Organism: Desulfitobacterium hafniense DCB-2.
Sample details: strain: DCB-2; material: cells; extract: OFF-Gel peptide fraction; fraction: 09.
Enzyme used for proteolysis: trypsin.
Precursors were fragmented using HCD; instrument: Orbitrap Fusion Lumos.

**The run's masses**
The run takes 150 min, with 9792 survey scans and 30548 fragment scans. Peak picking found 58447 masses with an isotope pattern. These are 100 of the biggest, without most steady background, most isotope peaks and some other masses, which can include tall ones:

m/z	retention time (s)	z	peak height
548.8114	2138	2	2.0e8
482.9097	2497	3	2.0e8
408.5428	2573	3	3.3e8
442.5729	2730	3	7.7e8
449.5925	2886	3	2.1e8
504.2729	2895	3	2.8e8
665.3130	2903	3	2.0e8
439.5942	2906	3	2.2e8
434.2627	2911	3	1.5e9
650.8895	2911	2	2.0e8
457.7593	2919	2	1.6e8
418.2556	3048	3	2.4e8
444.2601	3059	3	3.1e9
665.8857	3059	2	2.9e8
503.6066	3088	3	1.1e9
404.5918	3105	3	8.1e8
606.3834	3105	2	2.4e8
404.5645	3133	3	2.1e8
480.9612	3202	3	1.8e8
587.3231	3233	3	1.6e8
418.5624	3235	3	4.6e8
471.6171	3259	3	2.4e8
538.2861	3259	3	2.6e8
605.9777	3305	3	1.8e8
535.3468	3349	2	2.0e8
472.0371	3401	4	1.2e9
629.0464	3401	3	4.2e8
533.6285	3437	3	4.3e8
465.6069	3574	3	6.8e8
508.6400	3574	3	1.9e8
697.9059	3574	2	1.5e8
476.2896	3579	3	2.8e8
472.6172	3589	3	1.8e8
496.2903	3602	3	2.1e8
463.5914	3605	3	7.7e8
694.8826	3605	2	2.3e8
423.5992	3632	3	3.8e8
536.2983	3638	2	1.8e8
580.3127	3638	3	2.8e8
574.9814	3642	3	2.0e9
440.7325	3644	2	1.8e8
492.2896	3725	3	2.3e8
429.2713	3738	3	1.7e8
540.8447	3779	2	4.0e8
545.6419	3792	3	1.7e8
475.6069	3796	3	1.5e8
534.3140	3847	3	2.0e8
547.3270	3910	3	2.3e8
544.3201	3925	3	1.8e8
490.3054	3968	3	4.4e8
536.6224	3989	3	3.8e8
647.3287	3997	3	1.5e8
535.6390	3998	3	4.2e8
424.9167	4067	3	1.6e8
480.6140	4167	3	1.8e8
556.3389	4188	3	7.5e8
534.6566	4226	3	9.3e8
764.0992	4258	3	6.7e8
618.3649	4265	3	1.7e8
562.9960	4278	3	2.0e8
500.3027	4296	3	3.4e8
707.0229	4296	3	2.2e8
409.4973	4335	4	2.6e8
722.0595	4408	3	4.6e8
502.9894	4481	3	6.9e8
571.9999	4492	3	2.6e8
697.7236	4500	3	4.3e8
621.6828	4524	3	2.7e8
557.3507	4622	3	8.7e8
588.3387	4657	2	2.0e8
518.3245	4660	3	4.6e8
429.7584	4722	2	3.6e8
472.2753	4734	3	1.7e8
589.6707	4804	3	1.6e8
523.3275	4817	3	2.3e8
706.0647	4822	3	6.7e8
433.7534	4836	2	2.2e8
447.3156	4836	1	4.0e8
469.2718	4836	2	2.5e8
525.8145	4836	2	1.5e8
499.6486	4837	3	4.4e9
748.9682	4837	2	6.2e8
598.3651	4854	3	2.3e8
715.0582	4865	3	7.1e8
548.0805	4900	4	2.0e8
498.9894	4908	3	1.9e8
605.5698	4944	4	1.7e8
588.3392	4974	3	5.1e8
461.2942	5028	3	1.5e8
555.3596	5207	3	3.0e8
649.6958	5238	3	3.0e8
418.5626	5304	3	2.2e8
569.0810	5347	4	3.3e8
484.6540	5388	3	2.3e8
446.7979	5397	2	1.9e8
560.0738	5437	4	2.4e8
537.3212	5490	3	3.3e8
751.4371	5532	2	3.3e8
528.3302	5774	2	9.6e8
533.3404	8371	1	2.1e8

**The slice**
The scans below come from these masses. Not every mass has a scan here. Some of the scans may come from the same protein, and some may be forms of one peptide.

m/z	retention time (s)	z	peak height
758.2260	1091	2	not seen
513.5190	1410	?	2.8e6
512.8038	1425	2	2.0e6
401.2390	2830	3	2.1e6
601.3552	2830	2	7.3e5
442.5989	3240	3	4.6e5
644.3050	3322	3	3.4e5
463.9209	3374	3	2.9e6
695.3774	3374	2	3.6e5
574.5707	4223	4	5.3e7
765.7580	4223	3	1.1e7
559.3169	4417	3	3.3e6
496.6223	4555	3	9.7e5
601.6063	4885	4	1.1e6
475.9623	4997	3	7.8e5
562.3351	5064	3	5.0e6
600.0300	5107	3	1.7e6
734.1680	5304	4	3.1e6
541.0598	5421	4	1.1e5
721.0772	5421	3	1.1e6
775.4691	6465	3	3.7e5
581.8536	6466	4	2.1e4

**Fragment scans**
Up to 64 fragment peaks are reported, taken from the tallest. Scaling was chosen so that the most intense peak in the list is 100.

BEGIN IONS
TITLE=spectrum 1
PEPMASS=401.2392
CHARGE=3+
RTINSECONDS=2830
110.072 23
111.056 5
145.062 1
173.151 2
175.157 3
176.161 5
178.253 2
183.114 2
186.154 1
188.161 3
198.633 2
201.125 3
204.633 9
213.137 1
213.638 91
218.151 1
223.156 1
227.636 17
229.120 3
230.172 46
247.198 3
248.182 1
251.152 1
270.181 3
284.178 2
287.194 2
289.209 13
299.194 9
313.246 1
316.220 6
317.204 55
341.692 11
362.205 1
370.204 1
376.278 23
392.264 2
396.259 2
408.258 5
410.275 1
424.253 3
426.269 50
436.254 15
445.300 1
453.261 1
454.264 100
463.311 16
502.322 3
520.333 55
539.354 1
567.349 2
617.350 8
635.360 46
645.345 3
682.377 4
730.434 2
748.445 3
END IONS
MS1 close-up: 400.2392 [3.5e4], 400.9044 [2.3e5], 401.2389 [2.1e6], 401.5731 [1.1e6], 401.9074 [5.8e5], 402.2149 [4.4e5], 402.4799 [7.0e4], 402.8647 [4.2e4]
Assigned peaks: b(2) (454.264), b(1) (317.204), y(3) (520.333), a(2) (426.269), tag ion (230.172), y(4) (635.360), y(1) (376.278), Imm-H (110.072), b(2)^2 (227.636), y(2) (463.311), b(2)-H2O (436.254), a(1) (289.209), b(4)^2 (341.692), y(4)-H2O (617.350), b(4) (682.377), y(3)-H2O (502.322), y(5) (748.445), LD-CO internal (201.125), LD internal (229.120), b(3) (567.349), b(3)^2 (284.178), y(5)-H2O (730.434), GS internal (145.062), b(5)^2 (370.204), a(3) (539.354), y(2)-H2O (445.300), y(2)-H2O^2 (223.156), HL internal (251.152)
Suggested sequence: (+229.16)-SHLDGSK(+229.16) (prob. 99%)

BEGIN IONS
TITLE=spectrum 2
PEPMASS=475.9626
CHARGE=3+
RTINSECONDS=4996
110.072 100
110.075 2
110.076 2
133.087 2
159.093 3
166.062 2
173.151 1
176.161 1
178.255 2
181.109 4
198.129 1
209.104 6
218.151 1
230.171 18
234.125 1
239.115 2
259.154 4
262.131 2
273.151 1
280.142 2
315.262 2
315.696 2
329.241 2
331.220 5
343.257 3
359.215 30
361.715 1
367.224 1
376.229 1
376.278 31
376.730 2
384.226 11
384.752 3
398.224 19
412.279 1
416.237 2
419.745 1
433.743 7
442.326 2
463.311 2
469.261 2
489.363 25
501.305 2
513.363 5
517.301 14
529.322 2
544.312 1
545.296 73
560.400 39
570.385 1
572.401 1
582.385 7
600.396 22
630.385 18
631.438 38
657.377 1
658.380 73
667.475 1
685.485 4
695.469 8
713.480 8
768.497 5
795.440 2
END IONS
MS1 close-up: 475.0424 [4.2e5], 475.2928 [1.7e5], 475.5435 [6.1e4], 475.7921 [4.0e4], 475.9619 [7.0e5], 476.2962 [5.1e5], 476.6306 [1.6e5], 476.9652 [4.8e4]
Assigned peaks: Imm-H (110.072), b(3) (658.380), b(2) (545.296), y(3) (560.400), y(4) (631.438), y(1) (376.278), b(1) (359.215), y(2) (489.363), b(4)^2 (398.224), tag ion (230.171), a(3) (630.385), a(2) (517.301), b(5)^2 (433.743), HA internal (209.104), y(5) (768.497), a(1) (331.220), HA-CO internal (181.109), Imm-W (159.093), y(5)^2 (384.752), b(4) (795.440), b(6)^2 (469.261), HAA internal (280.142)
Suggested sequence: (+229.16)-EWIHAALK(+229.16) (prob. 99%)

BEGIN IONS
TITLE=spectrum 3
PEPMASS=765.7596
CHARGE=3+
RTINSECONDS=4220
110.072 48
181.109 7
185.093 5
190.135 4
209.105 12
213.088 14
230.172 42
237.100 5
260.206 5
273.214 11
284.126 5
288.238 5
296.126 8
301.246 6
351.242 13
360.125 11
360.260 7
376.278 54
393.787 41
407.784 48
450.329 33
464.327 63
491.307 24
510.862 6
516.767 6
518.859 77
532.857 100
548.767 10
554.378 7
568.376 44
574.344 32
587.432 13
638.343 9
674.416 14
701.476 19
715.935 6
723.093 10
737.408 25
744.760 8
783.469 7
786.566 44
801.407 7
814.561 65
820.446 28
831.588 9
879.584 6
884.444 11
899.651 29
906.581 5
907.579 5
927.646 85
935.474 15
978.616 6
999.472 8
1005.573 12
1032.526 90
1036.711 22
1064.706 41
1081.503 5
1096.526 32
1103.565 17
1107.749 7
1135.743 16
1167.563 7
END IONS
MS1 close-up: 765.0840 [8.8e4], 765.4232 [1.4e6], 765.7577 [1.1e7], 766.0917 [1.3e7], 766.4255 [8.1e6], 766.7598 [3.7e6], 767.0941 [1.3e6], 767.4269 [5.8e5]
Assigned peaks: b(6)^2 (532.857), b(5) (927.646), b(4) (814.561), b(5)^2 (464.327), y(1) (376.278), Imm-H (110.072), b(4)^2 (407.784), b(7)^2 (568.376), a(4) (786.566), tag ion (230.172), b(6) (1064.706), y(7)-CH4SO (1096.526), y(3)-CH4SO (574.344), a(5) (899.651), y(4)-CH4SO (737.408), y(2) (491.307), a(6) (1036.711), b(3) (701.476), b(7) (1135.743), PD internal (213.088), b(9)^2 (674.416), b(3)^2 (351.242), b(1) (587.432), HA internal (209.105), y(5)-CH4SO (884.444), PDM(+15.99) internal (360.125), y(3) (638.343), y(6)-CH4SO (999.472), y(4) (801.407), HA-CO internal (181.109), y(8)-CH4SO (1167.563), a(7) (1107.749), APD internal (284.126), PD-CO internal (185.093)
Suggested sequence: (+229.16)-K(+229.16)GGLLHAPDM(+15.99)YM(+15.99)DK(+229.16) (prob. 99%)

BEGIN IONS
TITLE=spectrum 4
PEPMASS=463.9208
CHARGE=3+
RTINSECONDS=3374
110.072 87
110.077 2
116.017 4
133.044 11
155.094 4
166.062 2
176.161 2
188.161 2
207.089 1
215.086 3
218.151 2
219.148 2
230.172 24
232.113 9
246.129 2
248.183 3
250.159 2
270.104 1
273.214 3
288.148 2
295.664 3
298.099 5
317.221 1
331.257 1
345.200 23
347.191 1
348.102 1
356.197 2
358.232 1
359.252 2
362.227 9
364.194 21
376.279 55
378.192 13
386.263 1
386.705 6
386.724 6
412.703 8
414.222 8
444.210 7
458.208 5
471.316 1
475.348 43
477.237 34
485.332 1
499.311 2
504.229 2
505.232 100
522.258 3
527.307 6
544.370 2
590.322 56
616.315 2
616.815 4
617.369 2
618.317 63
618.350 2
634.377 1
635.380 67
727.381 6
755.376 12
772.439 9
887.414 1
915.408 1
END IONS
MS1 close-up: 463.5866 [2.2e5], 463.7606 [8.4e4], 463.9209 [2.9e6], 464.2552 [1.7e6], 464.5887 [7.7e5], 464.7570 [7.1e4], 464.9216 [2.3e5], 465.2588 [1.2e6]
Assigned peaks: b(2) (505.232), Imm-H (110.072), y(3) (635.380), b(3) (618.317), a(3) (590.322), y(1) (376.279), y(2) (475.348), a(2) (477.237), tag ion (230.172), b(1) (345.200), b(4)^2 (378.192), b(4) (755.376), Imm-C(cam) (133.044), y(4) (772.439), a(4) (727.381), y(4)^2 (386.724), HC(+57.02) internal (298.099), b(5)^2 (458.208), y(3)-NH3 (618.350), y(1)-NH3 (359.252), y(3)-H2O (617.369), HC(+57.02)-CO internal (270.104), a(5) (887.414), b(5) (915.408)
Suggested sequence: (+229.16)-DC(+57.02)IHC(+57.02)VK(+229.16) (prob. 99%)

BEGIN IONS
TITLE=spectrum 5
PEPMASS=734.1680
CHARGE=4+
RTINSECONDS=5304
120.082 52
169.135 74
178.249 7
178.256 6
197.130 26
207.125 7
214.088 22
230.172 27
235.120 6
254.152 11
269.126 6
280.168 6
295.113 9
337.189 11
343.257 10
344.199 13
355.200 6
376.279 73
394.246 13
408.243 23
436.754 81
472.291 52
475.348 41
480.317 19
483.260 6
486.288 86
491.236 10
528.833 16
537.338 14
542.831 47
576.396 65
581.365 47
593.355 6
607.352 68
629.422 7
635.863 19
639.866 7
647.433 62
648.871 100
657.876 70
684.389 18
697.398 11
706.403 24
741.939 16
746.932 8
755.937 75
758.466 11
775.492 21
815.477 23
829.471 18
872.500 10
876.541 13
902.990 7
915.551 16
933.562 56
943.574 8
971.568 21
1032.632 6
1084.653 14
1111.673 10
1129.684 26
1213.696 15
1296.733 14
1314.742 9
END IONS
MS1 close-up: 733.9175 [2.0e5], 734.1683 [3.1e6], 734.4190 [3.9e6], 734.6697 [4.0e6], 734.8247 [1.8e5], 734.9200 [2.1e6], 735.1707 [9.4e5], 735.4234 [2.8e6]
Assigned peaks: b(10)-H2O^2 (648.871), b(7)^2 (486.288), b(6)^2 (436.754), b(12)^2 (755.937), PV-CO internal (169.135), y(1) (376.279), b(10)^2 (657.876), b(9)^2 (607.352), y(3) (576.396), y(4) (647.433), y(7) (933.562), Imm-F (120.082), b(8)^2 (542.831), b(3) (581.365), y(2) (475.348), tag ion (230.172), PV internal (197.130), y(9) (1129.684), b(11)^2 (706.403), b(5)^2 (408.243), b(5) (815.477), y(5) (775.492), b(7) (971.568), b(2) (480.317), b(13)^2 (829.471), y(7)-H2O (915.551), b(9) (1213.696), b(8) (1084.653), b(10)-H2O (1296.733), y(6) (876.541), PVF internal (344.199), y(5)-NH3 (758.466), b(11)-H2O^2 (697.398), PVG internal (254.152), PVFM(+15.99) internal (491.236), b(1) (343.257), b(6) (872.500), y(9)-H2O (1111.673), b(10) (1314.742), FM(+15.99) internal (295.113), a(7) (943.574), b(12)-H2O^2 (746.932), PH-CO internal (207.125), b(14)^2 (902.990), y(4)-H2O (629.422), PH internal (235.120), PVGT internal (355.200), PVGTQ internal (483.260), y(8) (1032.632)
Suggested sequence: (+229.16)-LHTPHGVIETPVFM(+15.99)PVGTQATVK(+229.16) (prob. 99%)

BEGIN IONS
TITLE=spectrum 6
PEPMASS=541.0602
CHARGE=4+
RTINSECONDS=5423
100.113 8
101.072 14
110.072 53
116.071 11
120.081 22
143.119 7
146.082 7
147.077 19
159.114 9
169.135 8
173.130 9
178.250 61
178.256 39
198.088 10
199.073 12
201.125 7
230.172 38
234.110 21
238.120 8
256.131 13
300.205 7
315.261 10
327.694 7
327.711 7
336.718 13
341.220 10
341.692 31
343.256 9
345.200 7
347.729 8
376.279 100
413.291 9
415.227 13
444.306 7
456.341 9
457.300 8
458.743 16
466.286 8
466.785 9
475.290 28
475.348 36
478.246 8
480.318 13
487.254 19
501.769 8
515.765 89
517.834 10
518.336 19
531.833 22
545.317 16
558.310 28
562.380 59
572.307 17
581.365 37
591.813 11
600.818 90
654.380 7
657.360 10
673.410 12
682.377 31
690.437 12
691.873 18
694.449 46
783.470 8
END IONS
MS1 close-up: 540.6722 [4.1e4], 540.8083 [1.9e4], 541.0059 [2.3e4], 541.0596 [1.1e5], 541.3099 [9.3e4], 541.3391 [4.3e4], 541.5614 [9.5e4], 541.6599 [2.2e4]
Assigned peaks: y(1) (376.279), b(10)^2 (600.818), b(8)^2 (515.765), y(3) (562.380), Imm-H (110.072), tag ion (230.172), y(2) (475.348), b(4) (682.377), b(4)^2 (341.692), Imm-F (120.081), b(7)^2 (487.254), b(12)-H2O^2 (691.873), b(9)^2 (572.307), b(3) (545.317), b(6)^2 (458.743), Imm-Q (101.072), b(5)^2 (415.227), y(4)-H2O^2 (336.718), y(4) (690.437), y(4)-NH3 (673.410), b(10)-H2O^2 (591.813), b(11)^2 (657.360), GLGL internal (341.220), LS-CO internal (173.130), b(7)-H2O^2 (478.246), b(1) (345.200), a(4) (654.380), LS internal (201.125)
Suggested sequence: (+229.16)-DLSHFSGGLGLSAQSVK(+229.16) (prob. 99%)

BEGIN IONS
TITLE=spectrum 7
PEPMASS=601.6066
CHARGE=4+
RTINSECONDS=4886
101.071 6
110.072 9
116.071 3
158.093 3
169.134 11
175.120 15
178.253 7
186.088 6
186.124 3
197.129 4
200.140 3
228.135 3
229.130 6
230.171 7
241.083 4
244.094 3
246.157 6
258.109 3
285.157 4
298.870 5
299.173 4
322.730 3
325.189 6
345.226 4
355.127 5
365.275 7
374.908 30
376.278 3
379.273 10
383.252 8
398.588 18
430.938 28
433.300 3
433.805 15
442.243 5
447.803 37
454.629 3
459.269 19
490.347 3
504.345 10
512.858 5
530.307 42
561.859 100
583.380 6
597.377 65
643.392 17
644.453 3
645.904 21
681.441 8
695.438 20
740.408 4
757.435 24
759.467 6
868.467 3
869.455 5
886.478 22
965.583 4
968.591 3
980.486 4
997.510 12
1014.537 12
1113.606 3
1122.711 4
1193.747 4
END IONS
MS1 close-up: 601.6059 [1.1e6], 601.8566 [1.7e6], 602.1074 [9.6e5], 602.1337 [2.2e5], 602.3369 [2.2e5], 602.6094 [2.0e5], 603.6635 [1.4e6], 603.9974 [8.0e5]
Assigned peaks: b(6)^2 (561.859), b(7)^2 (597.377), y(5) (530.307), b(4)^2 (447.803), b(6)^3 (374.908), b(8)^3 (430.938), y(7) (757.435), y(8) (886.478), b(8)^2 (645.904), b(9)^2 (695.438), y(4) (459.269), b(7)^3 (398.588), y(6) (643.392), y(1) (175.120), y(9) (1014.537), y(9)-NH3 (997.510), PV-CO internal (169.134), b(5)^2 (504.345), b(3)^2 (379.273), Imm-H (110.072), tag ion (230.171), Imm-Q (101.071), y(2)-NH3 (229.130), AN internal (186.088), b(10)^2 (759.467), PVQ internal (325.189), y(2) (246.157), b(4)^3 (298.870), y(8)-NH3 (869.455), y(4)-NH3 (442.243), y(3) (345.226), y(7)-NH3 (740.408), b(6) (1122.711), NLA internal (299.173), ANV internal (285.157), b(7) (1193.747), PV internal (197.129), VQ internal (228.135), QE internal (258.109), y(8)-H2O (868.467), b(2)^2 (322.730), y(1)-NH3 (158.093), y(10) (1113.606), b(2) (644.453), VQ-CO internal (200.140), EN internal (244.094)
Suggested sequence: (+229.16)-GK(+229.16)IHLDAPVQENLANVAR (prob. 99%)

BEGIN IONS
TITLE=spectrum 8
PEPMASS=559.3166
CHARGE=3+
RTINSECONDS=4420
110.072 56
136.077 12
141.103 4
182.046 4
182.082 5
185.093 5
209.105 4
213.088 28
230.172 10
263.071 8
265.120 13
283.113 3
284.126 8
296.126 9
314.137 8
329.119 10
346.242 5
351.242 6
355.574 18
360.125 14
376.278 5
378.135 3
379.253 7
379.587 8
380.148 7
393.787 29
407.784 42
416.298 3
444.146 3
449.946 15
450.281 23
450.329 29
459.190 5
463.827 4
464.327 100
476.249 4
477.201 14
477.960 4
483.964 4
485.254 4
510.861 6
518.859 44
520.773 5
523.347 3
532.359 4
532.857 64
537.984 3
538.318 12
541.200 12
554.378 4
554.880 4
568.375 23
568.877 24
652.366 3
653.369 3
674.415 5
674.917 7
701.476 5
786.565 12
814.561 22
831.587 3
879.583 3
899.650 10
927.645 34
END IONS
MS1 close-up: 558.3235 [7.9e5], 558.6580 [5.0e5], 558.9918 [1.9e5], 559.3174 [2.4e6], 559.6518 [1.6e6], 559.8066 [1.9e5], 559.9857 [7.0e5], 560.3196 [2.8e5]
Against scan 3, this peptide measures about 619.33 Da lighter. Recurring here: that scan's b(3)^2, b(4), b(4)^2, b(5), b(5)^2, b(6)^2, b(7)^2 and b(9)^2. Moved by the same mass: scan 3's y(4) to 182.082 (y(1) here).
Assigned peaks: b(5)^2 (464.327), b(6)^2 (532.857), Imm-H (110.072), b(4)^2 (407.784), b(5) (927.645), PD internal (213.088), b(7)^2 isotope (568.877), b(7)^2 (568.375), b(4) (814.561), PDM(+15.99) internal (360.125), y(4)-CH4SO (477.201), y(2)-CH4SO (265.120), a(4) (786.565), y(4) (541.200), Imm-Y (136.077), a(5) (899.650), y(2) (329.119), tag ion (230.172), DM(+15.99) internal (263.071), APD internal (284.126), b(9)^2 isotope (674.917), y(3)-CH4SO (380.148), b(3)^2 (351.242), b(3) (701.476), PD-CO internal (185.093), b(9)^2 (674.415), y(1) (182.082), HA internal (209.105), precursor-CH4SO^3 (537.984), y(3) (444.146)
Suggested sequence: (+229.16)-K(+229.16)GGLLHAPDM(+15.99)Y (prob. 99%)

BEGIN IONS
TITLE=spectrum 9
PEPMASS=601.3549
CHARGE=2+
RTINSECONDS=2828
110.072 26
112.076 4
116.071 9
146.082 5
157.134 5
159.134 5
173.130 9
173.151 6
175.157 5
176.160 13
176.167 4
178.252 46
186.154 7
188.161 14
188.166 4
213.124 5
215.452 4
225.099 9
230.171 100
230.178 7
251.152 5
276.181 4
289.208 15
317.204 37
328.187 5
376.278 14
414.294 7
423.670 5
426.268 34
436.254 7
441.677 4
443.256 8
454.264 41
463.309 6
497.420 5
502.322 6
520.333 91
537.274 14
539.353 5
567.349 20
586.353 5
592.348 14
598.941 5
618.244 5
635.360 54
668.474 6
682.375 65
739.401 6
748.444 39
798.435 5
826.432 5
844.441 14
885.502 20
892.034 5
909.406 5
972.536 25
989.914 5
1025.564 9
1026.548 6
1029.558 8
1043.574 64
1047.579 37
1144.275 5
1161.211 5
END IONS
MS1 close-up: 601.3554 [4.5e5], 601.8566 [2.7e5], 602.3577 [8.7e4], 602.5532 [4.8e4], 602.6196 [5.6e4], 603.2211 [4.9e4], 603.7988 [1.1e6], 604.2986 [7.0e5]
The same neutral mass as scan 1, in a different charge state and at about the same time. Recurring here: scan 1's b(2), b(3), b(4), y(1), y(2), y(3), y(4) and y(5).
Assigned peaks: tag ion (230.171), y(3) (520.333), b(4) (682.375), y(4) (635.360), b(2) (454.264), y(5) (748.444), b(1) (317.204), a(2) (426.268), Imm-H (110.072), y(6) (885.502), b(3) (567.349), a(1) (289.208), y(1) (376.278), precursor-H2O^2 (592.348), y(6)^2 (443.256), b(2)-H2O (436.254), b(5) (739.401), y(3)-H2O (502.322), y(2) (463.309), b(6) (826.432), a(6) (798.435), HL internal (251.152), a(3) (539.353)
Suggested sequence: (+229.16)-SHLDGSK(+229.16) (prob. 99%)

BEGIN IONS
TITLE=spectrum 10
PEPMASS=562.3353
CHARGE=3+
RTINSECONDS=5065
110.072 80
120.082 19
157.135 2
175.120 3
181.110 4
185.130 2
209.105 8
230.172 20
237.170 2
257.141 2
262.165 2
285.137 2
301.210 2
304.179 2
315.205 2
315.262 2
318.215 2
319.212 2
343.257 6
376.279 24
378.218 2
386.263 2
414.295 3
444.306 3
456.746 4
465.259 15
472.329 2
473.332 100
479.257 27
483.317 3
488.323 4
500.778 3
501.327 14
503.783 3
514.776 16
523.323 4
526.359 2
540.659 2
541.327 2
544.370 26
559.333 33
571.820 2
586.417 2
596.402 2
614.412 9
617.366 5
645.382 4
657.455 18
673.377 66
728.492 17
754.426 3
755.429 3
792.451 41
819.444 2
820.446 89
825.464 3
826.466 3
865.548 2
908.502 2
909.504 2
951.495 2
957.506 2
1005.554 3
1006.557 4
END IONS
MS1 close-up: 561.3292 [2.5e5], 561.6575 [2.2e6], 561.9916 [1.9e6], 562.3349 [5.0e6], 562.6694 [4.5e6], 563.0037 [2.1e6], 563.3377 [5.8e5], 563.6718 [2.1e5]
Assigned peaks: y(2) (473.332), b(5) (820.446), Imm-H (110.072), b(4) (673.377), a(5) (792.451), b(3) (559.333), b(6)^2 (479.257), y(3) (544.370), y(1) (376.279), tag ion (230.172), Imm-F (120.082), y(4) (657.455), y(5) (728.492), b(7)^2 (514.776), HA internal (209.105), b(1) (343.257), a(4) (645.382), HA-CO internal (181.110), b(2) (444.306), y(3)-H2O (526.359), b(6) (957.506), y(2)^2 (237.170), a(1) (315.262), y(6) (865.548), AL-CO internal (157.135), AL internal (185.130), b(3)-H2O (541.327), FH internal (285.137), FH-CO internal (257.141)
Suggested sequence: (+229.16)-LTDNFHALAPK(+229.16) (prob. 99%)
Likely interfering peptide: (+229.16)-ALSIPM(+15.99)AHELISR (3+), giving y(1) (175.120), b(2) (414.295), y(4) (488.323), b(3) (501.327), b(4) (614.412), y(5) (617.366), y(6) (754.426), y(7) (825.464)

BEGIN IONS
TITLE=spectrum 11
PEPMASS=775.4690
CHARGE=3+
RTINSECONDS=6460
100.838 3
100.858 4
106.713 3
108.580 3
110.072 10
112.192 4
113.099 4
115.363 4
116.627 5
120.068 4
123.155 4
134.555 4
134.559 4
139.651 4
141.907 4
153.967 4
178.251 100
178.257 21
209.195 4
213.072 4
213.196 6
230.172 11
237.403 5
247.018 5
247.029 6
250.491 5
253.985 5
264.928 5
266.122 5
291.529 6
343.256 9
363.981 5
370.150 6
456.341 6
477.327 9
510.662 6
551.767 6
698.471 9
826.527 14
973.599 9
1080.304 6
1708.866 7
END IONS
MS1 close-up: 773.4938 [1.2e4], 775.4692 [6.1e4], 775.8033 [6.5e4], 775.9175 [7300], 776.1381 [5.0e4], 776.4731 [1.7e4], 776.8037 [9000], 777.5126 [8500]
Assigned peaks: b(5) (826.527), tag ion (230.172), Imm-H (110.072), b(1) (343.256), b(6) (973.599), y(2) (477.327), b(4) (698.471), b(2) (456.341)
Suggested sequence: (+229.16)-ILLEQFPQIHTALNTK(+229.16) (prob. 90%)

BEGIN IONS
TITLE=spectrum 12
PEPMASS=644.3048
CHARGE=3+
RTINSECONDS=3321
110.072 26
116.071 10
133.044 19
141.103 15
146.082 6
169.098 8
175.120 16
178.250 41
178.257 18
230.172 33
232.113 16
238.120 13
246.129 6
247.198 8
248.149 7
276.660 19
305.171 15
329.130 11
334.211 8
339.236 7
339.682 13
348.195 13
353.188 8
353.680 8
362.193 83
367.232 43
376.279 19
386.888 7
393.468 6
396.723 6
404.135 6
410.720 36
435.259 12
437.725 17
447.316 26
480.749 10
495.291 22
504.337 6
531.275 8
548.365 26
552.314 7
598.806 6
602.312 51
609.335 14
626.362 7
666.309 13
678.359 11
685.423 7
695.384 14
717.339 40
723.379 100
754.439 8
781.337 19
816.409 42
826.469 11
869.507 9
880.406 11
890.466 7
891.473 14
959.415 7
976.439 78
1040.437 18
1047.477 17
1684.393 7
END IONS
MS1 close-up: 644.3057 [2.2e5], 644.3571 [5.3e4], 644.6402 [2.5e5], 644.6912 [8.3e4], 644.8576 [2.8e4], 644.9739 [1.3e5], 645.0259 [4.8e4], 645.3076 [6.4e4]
Assigned peaks: b(5) (723.379), b(5)^2 (362.193), y(8)-CH4SO (976.439), y(5)-CH4SO (602.312), b(1) (367.232), y(7)-CH4SO (816.409), y(6)-CH4SO (717.339), b(6)^2 (410.720), tag ion (230.172), Imm-H (110.072), b(2) (495.291), y(6) (781.337), Imm-C(cam) (133.044), b(3)^2 (276.660), y(8) (1040.437), b(7)-NH3^2 (437.725), y(9)-CH4SO (1047.477), y(1) (175.120), PA-CO internal (141.103), b(4)^2 (305.171), a(5) (695.384), b(7) (891.473), b(4) (609.335), y(5) (666.309), y(7) (880.406), PAC(+57.02) internal (329.130), PA internal (169.098), b(5)-NH3^2 (353.680), y(4)-CH4SO (531.275), b(5)-H2O^2 (353.188), b(3) (552.314), a(1) (339.236), b(2)^2 (248.149)
Suggested sequence: (+229.16)-HQGGNPAC(+57.02)VDAC(+57.02)IM(+15.99)R (prob. 99%)

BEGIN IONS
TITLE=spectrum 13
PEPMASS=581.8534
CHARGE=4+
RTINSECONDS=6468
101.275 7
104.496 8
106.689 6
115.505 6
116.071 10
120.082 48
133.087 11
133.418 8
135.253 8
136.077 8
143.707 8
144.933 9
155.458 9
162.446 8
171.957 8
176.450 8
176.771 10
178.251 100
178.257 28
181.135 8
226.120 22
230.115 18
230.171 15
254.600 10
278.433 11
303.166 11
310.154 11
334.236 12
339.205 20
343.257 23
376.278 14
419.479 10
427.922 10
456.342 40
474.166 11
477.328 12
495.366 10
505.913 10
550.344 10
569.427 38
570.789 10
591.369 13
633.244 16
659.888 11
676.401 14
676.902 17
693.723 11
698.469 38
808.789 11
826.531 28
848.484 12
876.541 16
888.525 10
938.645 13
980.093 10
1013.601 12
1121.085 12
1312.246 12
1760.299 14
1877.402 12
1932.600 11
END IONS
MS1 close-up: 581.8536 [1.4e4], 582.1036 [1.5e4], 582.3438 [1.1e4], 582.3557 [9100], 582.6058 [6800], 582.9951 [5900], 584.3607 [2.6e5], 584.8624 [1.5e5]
The same neutral mass as scan 11, in a different charge state and at about the same time. The peaks in common include that scan's b(1), b(2), b(4), b(5) and y(2).
Assigned peaks: Imm-F (120.082), b(2) (456.342), b(3) (569.427), b(4) (698.469), b(5) (826.531), b(1) (343.257), PQI internal (339.205), y(10)^2 isotope (676.902), y(6) (876.541), tag ion (230.171), y(10)^2 (676.401), y(1) (376.278), y(3) (591.369), y(2) (477.328), y(7) (1013.601), HTA internal (310.154)
Suggested sequence: (+229.16)-ILLEQFPQIHTALNTK(+229.16) (prob. 99%)

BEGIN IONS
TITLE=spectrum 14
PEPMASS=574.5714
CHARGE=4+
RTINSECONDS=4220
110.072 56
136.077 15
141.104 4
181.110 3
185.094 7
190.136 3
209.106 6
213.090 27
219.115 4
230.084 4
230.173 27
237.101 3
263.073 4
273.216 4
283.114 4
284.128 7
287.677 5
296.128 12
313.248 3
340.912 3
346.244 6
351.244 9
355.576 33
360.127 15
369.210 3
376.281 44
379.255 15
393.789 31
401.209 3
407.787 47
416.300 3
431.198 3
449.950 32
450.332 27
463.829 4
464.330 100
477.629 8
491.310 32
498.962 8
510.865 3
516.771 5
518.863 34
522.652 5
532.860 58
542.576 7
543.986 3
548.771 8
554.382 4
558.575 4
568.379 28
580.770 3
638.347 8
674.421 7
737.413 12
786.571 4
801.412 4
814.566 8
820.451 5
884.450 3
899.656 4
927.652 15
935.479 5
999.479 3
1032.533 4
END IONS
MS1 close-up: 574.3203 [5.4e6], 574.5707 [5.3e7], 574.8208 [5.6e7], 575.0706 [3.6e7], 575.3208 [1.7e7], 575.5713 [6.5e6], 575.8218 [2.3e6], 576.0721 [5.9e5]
Same neutral mass as scan 3, in a different charge state and at about the same time. Shared peaks include scan 3's b(5)^2, b(6)^2, b(7)^2, b(9)^2, y(1), y(2), y(3) and y(4).
Assigned peaks: b(5)^2 (464.330), b(6)^2 (532.860), Imm-H (110.072), b(4)^2 (407.787), y(1) (376.281), b(6)^3 (355.576), b(9)^3 (449.950), y(2) (491.310), b(7)^2 (568.379), tag ion (230.173), PD internal (213.090), Imm-Y (136.077), PDM(+15.99) internal (360.127), b(5) (927.652), b(7)^3 (379.255), y(4)-CH4SO (737.413), b(3)^2 (351.244), y(3) (638.347), b(4) (814.566), b(10)^3 (498.962), y(7)-CH4SO^2 (548.771), PD-CO internal (185.094), b(9)^2 (674.421), APD internal (284.128), HA internal (209.106), DM(+15.99) internal (263.073), a(4) (786.571), y(4) (801.412), a(5) (899.656), precursor-CH4SO^4 (558.575), y(6)-CH4SO (999.479), HA-CO internal (181.110), y(4)-CH4SO^2 (369.210), y(5)-CH4SO (884.450), y(7)^2 (580.770), y(4)^2 (401.209)
Suggested sequence: (+229.16)-K(+229.16)GGLLHAPDM(+15.99)YM(+15.99)DK(+229.16) (prob. 99%)

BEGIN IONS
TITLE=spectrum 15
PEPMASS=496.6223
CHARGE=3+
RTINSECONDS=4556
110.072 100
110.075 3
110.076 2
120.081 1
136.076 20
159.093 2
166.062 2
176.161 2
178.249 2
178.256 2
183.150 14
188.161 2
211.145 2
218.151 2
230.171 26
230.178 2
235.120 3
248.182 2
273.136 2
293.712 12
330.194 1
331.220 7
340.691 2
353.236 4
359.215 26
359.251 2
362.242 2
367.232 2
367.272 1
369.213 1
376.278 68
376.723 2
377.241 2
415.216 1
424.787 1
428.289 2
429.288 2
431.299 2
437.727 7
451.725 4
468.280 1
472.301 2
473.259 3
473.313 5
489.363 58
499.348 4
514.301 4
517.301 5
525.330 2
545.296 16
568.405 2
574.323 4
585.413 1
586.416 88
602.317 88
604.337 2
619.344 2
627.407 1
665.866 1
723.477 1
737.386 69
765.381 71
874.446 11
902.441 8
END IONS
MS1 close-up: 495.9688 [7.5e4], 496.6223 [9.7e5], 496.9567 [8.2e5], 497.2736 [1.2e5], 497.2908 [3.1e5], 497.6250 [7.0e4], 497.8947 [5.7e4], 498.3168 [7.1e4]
Assigned peaks: Imm-H (110.072), y(3) (586.416), b(3) (602.317), b(4) (765.381), a(4) (737.386), y(1) (376.278), y(2) (489.363), tag ion (230.171), b(1) (359.215), Imm-Y (136.076), b(2) (545.296), PL-CO internal (183.150), y(3)^2 (293.712), a(5) (874.446), b(5) (902.441), a(1) (331.220), a(2) (517.301), a(3) (574.323), b(5)^2 (451.725), HP internal (235.120), Imm-W (159.093), PL internal (211.145), y(4)^2 (362.242), y(3)-H2O (568.405), y(1)-NH3 (359.251), y(4) (723.477)
Suggested sequence: (+229.16)-EWGYHPLK(+229.16) (prob. 99%)

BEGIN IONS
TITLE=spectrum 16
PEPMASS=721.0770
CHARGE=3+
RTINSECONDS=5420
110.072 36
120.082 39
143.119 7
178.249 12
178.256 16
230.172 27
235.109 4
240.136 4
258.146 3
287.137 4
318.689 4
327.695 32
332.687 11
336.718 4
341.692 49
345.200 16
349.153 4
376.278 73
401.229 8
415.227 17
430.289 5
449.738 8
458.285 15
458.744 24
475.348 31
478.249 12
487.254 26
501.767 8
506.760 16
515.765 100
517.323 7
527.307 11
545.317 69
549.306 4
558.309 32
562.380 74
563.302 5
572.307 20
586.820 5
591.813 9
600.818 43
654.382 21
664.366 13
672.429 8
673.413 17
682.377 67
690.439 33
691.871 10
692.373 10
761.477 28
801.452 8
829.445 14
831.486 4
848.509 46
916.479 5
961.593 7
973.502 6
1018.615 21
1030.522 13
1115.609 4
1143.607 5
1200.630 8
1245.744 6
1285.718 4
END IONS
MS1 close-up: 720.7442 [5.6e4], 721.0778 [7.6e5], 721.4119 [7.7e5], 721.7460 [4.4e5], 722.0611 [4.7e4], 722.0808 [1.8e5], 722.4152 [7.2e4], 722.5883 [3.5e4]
Same neutral mass as scan 6, in a different charge state and at about the same time. Recurring here: scan 6's b(7)^2, b(8)^2, b(9)^2, b(10)^2, y(1), y(2), y(3) and y(4).
Assigned peaks: b(8)^2 (515.765), y(3) (562.380), y(1) (376.278), b(3) (545.317), b(4) (682.377), b(4)^2 (341.692), y(6) (848.509), b(10)^2 (600.818), Imm-F (120.082), Imm-H (110.072), y(4) (690.439), y(2) (475.348), y(5) (761.477), tag ion (230.172), b(7)^2 (487.254), b(6)^2 (458.744), a(4) (654.382), y(8) (1018.615), b(9)^2 (572.307), b(5)^2 (415.227), y(4)-NH3 (673.413), b(1) (345.200), b(8)-H2O^2 (506.760), b(2) (458.285), b(5) (829.445), b(4)-H2O (664.366), b(8) (1030.522), b(7)-H2O^2 (478.249), b(4)-H2O^2 (332.687), b(3)-H2O (527.307), b(12)-H2O^2 isotope (692.373), b(12)-H2O^2 (691.871), b(10)-H2O^2 (591.813), a(5) (801.452), y(4)-H2O (672.429), b(6)-H2O^2 (449.738), b(10) (1200.630), a(3) (517.323), y(7) (961.593), b(7) (973.502), y(11) (1245.744), b(6) (916.479), b(9) (1143.607), a(2) (430.289), b(9)-H2O^2 (563.302), GLS-H2O internal (240.136), y(6)-NH3 (831.486), FS internal (235.109), SAQ internal (287.137), y(4)-H2O^2 (336.718), FSGG internal (349.153), a(9) (1115.609), GLS internal (258.146)
Suggested sequence: (+229.16)-DLSHFSGGLGLSAQSVK(+229.16) (prob. 99%)

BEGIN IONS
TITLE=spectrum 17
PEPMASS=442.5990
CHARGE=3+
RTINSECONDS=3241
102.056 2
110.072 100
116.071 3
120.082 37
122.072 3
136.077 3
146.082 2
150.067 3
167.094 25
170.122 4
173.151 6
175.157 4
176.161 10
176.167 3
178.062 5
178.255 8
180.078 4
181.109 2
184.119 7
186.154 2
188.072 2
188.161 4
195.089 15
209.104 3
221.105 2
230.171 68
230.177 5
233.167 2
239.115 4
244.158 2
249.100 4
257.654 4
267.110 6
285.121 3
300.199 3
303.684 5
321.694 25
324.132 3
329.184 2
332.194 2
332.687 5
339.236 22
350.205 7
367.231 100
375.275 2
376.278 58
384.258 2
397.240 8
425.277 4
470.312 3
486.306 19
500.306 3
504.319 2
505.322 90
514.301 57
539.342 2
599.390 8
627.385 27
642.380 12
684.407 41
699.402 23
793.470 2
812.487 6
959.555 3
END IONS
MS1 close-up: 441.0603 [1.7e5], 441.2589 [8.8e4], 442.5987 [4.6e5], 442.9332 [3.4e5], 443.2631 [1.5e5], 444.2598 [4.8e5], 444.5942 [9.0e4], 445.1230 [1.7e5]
Assigned peaks: Imm-H (110.072), b(1) (367.231), y(2) (505.322), tag ion (230.171), y(1) (376.278), b(2) (514.301), b(4) (684.407), Imm-F (120.082), b(3) (627.385), GH-CO internal (167.094), y(3)^2 (321.694), y(4) (699.402), a(1) (339.236), a(2) (486.306), GH internal (195.089), y(3) (642.380), a(3) (599.390), y(4)^2 (350.205), b(1)^2 (184.119), HE internal (267.110), y(5) (812.487), HE-CO internal (239.115), b(2)^2 (257.654), HE-H2O internal (249.100), GHE internal (324.132), y(6) (959.555), Imm-E (102.056), y(2)-H2O^2 (244.158)
Suggested sequence: (+229.16)-HFLGHEK(+229.16) (prob. 99%)

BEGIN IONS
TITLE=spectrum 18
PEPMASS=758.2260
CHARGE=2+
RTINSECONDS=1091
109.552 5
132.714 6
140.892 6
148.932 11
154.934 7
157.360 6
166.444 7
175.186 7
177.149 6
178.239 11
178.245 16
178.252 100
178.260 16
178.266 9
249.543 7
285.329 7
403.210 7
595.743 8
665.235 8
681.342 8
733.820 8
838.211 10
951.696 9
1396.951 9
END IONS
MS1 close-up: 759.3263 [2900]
Assigned peaks: none
Suggested sequence: none found

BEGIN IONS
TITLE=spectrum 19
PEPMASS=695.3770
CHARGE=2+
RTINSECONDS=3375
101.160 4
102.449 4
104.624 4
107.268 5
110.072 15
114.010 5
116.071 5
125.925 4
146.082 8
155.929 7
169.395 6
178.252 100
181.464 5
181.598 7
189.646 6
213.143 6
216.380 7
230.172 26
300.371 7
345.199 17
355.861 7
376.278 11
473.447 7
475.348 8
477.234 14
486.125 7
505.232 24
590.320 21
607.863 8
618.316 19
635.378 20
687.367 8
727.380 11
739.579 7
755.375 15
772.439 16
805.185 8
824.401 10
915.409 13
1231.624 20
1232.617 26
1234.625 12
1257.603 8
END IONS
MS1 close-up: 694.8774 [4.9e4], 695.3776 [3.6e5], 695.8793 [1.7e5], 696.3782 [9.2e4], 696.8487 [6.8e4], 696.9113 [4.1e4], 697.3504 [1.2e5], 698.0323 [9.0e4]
Same neutral mass as scan 4, in a different charge state and at about the same time. Recurring here: scan 4's b(2), b(3), b(4), b(5), y(1), y(2), y(3) and y(4).
Assigned peaks: tag ion (230.172), b(2) (505.232), a(3) (590.320), y(3) (635.378), b(3) (618.316), b(1) (345.199), y(4) (772.439), Imm-H (110.072), b(4) (755.375), a(2) (477.234), b(5) (915.409), y(1) (376.278), a(4) (727.380), y(2) (475.348)
Suggested sequence: (+229.16)-DC(+57.02)IHC(+57.02)VK(+229.16) (prob. 99%)

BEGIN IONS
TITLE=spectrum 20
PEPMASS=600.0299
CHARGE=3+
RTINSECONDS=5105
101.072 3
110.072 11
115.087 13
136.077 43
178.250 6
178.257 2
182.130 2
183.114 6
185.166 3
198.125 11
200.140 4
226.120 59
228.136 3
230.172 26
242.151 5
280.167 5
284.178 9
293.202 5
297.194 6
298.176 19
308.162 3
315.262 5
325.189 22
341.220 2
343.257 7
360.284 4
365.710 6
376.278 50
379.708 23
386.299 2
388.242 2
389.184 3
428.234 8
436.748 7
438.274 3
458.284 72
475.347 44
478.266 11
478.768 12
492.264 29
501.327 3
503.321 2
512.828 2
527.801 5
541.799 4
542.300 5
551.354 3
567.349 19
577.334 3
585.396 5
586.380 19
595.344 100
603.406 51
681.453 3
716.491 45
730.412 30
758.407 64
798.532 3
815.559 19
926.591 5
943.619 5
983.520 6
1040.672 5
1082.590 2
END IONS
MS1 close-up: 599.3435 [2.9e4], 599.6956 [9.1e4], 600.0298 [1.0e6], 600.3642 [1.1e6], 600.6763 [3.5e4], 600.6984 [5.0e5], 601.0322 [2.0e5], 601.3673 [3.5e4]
Assigned peaks: b(3) (595.344), b(2) (458.284), b(4) (758.407), PQ internal (226.120), y(3) (603.406), y(1) (376.278), y(4) (716.491), y(2) (475.347), Imm-Y (136.077), a(4) (730.412), b(6)^2 (492.264), tag ion (230.172), b(4)^2 (379.708), PQV internal (325.189), y(3)-NH3 (586.380), b(3)^2 (298.176), y(5) (815.559), a(3) (567.349), Imm-H (110.072), PQ-CO internal (198.125), b(5)^2 (428.234), b(1) (343.257), b(6) (983.520), b(7)^2 isotope (542.300), IQ internal (242.151), y(7) (1040.672), y(3)-H2O (585.396), y(6)-NH3 (926.591), y(6) (943.619), a(1) (315.262), b(7)^2 (541.799), QV-CO internal (200.140), y(5)-NH3 (798.532), b(3)-H2O (577.334), YPQ internal (389.184), PQVI internal (438.274), QV internal (228.136), Imm-Q (101.072), QVI internal (341.220), b(7) (1082.590)
Suggested sequence: (+229.16)-LDHYPQVIQVK(+229.16) (prob. 99%)

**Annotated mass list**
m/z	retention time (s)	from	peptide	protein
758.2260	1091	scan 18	unknown	-
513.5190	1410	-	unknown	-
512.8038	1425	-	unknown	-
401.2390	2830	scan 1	(+229.16)-SHLDGSK(+229.16)	tgt
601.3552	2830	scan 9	(+229.16)-SHLDGSK(+229.16)	tgt
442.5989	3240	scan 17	(+229.16)-HFLGHEK(+229.16)	Polynucleotide adenylyltransferase region (B8FTI8)
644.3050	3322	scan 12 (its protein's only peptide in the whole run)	(+229.16)-HQGGNPAC(+57.02)VDAC(+57.02)IM(+15.99)R	4Fe-4S ferredoxin iron-sulfur binding domain protein (B8FTD1) (rests on one peptide)
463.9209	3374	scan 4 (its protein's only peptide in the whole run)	(+229.16)-DC(+57.02)IHC(+57.02)VK(+229.16)	GCN5-related N-acetyltransferase (B8G054) (rests on one peptide)
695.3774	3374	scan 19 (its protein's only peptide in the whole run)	(+229.16)-DC(+57.02)IHC(+57.02)VK(+229.16)	GCN5-related N-acetyltransferase (B8G054) (rests on one peptide)
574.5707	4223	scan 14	(+229.16)-K(+229.16)GGLLHAPDM(+15.99)YM(+15.99)DK(+229.16)	Fructose-1,6-bisphosphatase (B8FZ80)
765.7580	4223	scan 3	(+229.16)-K(+229.16)GGLLHAPDM(+15.99)YM(+15.99)DK(+229.16)	Fructose-1,6-bisphosphatase (B8FZ80)
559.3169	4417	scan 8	(+229.16)-K(+229.16)GGLLHAPDM(+15.99)Y	Fructose-1,6-bisphosphatase (B8FZ80)
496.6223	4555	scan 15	(+229.16)-EWGYHPLK(+229.16)	Polynucleotide adenylyltransferase region (B8FTI8)
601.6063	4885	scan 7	(+229.16)-GK(+229.16)IHLDAPVQENLANVAR	Fructose-1,6-bisphosphatase (B8FZ80)
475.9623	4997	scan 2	(+229.16)-EWIHAALK(+229.16)	Wadjet protein JetD C-terminal domain-containing protein (B8FVV0)
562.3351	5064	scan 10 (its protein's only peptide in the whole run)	(+229.16)-LTDNFHALAPK(+229.16)	Serine/threonine protein kinase (B8FRF8) (rests on one peptide)
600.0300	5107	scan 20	(+229.16)-LDHYPQVIQVK(+229.16)	Polynucleotide adenylyltransferase region (B8FTI8)
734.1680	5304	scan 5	(+229.16)-LHTPHGVIETPVFM(+15.99)PVGTQATVK(+229.16)	tgt
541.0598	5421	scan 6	(+229.16)-DLSHFSGGLGLSAQSVK(+229.16)	Wadjet protein JetD C-terminal domain-containing protein (B8FVV0)
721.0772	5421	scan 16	(+229.16)-DLSHFSGGLGLSAQSVK(+229.16)	Wadjet protein JetD C-terminal domain-containing protein (B8FVV0)
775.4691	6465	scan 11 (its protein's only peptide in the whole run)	(+229.16)-ILLEQFPQIHTALNTK(+229.16)	Transcriptional regulator, TetR family (B8FW70) (rests on one peptide)
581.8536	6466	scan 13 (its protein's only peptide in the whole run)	(+229.16)-ILLEQFPQIHTALNTK(+229.16)	Transcriptional regulator, TetR family (B8FW70) (rests on one peptide)

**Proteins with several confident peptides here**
- Scans 1, 5 and 9: 2 peptides of Queuine tRNA-ribosyltransferase (tgt, B8FQV2). These scans cover residues 21-43 and 117-123 of its 372 residues.
- Scans 2, 6 and 16: 2 peptides of Wadjet protein JetD C-terminal domain-containing protein (Dhaf_0671, B8FVV0). These scans cover residues 60-67 and 244-260 of its 417 residues.
- Scans 3, 7, 8 and 14: 3 peptides of Fructose-1,6-bisphosphatase (Dhaf_4837, B8FZ80). These scans cover residues 115-128 and 137-154 of its 330 residues.
- Scans 15, 17 and 20: 3 peptides of Polynucleotide adenylyltransferase region (Dhaf_2393, B8FTI8). These scans cover residues 54-61, 304-314 and 335-341 of its 529 residues.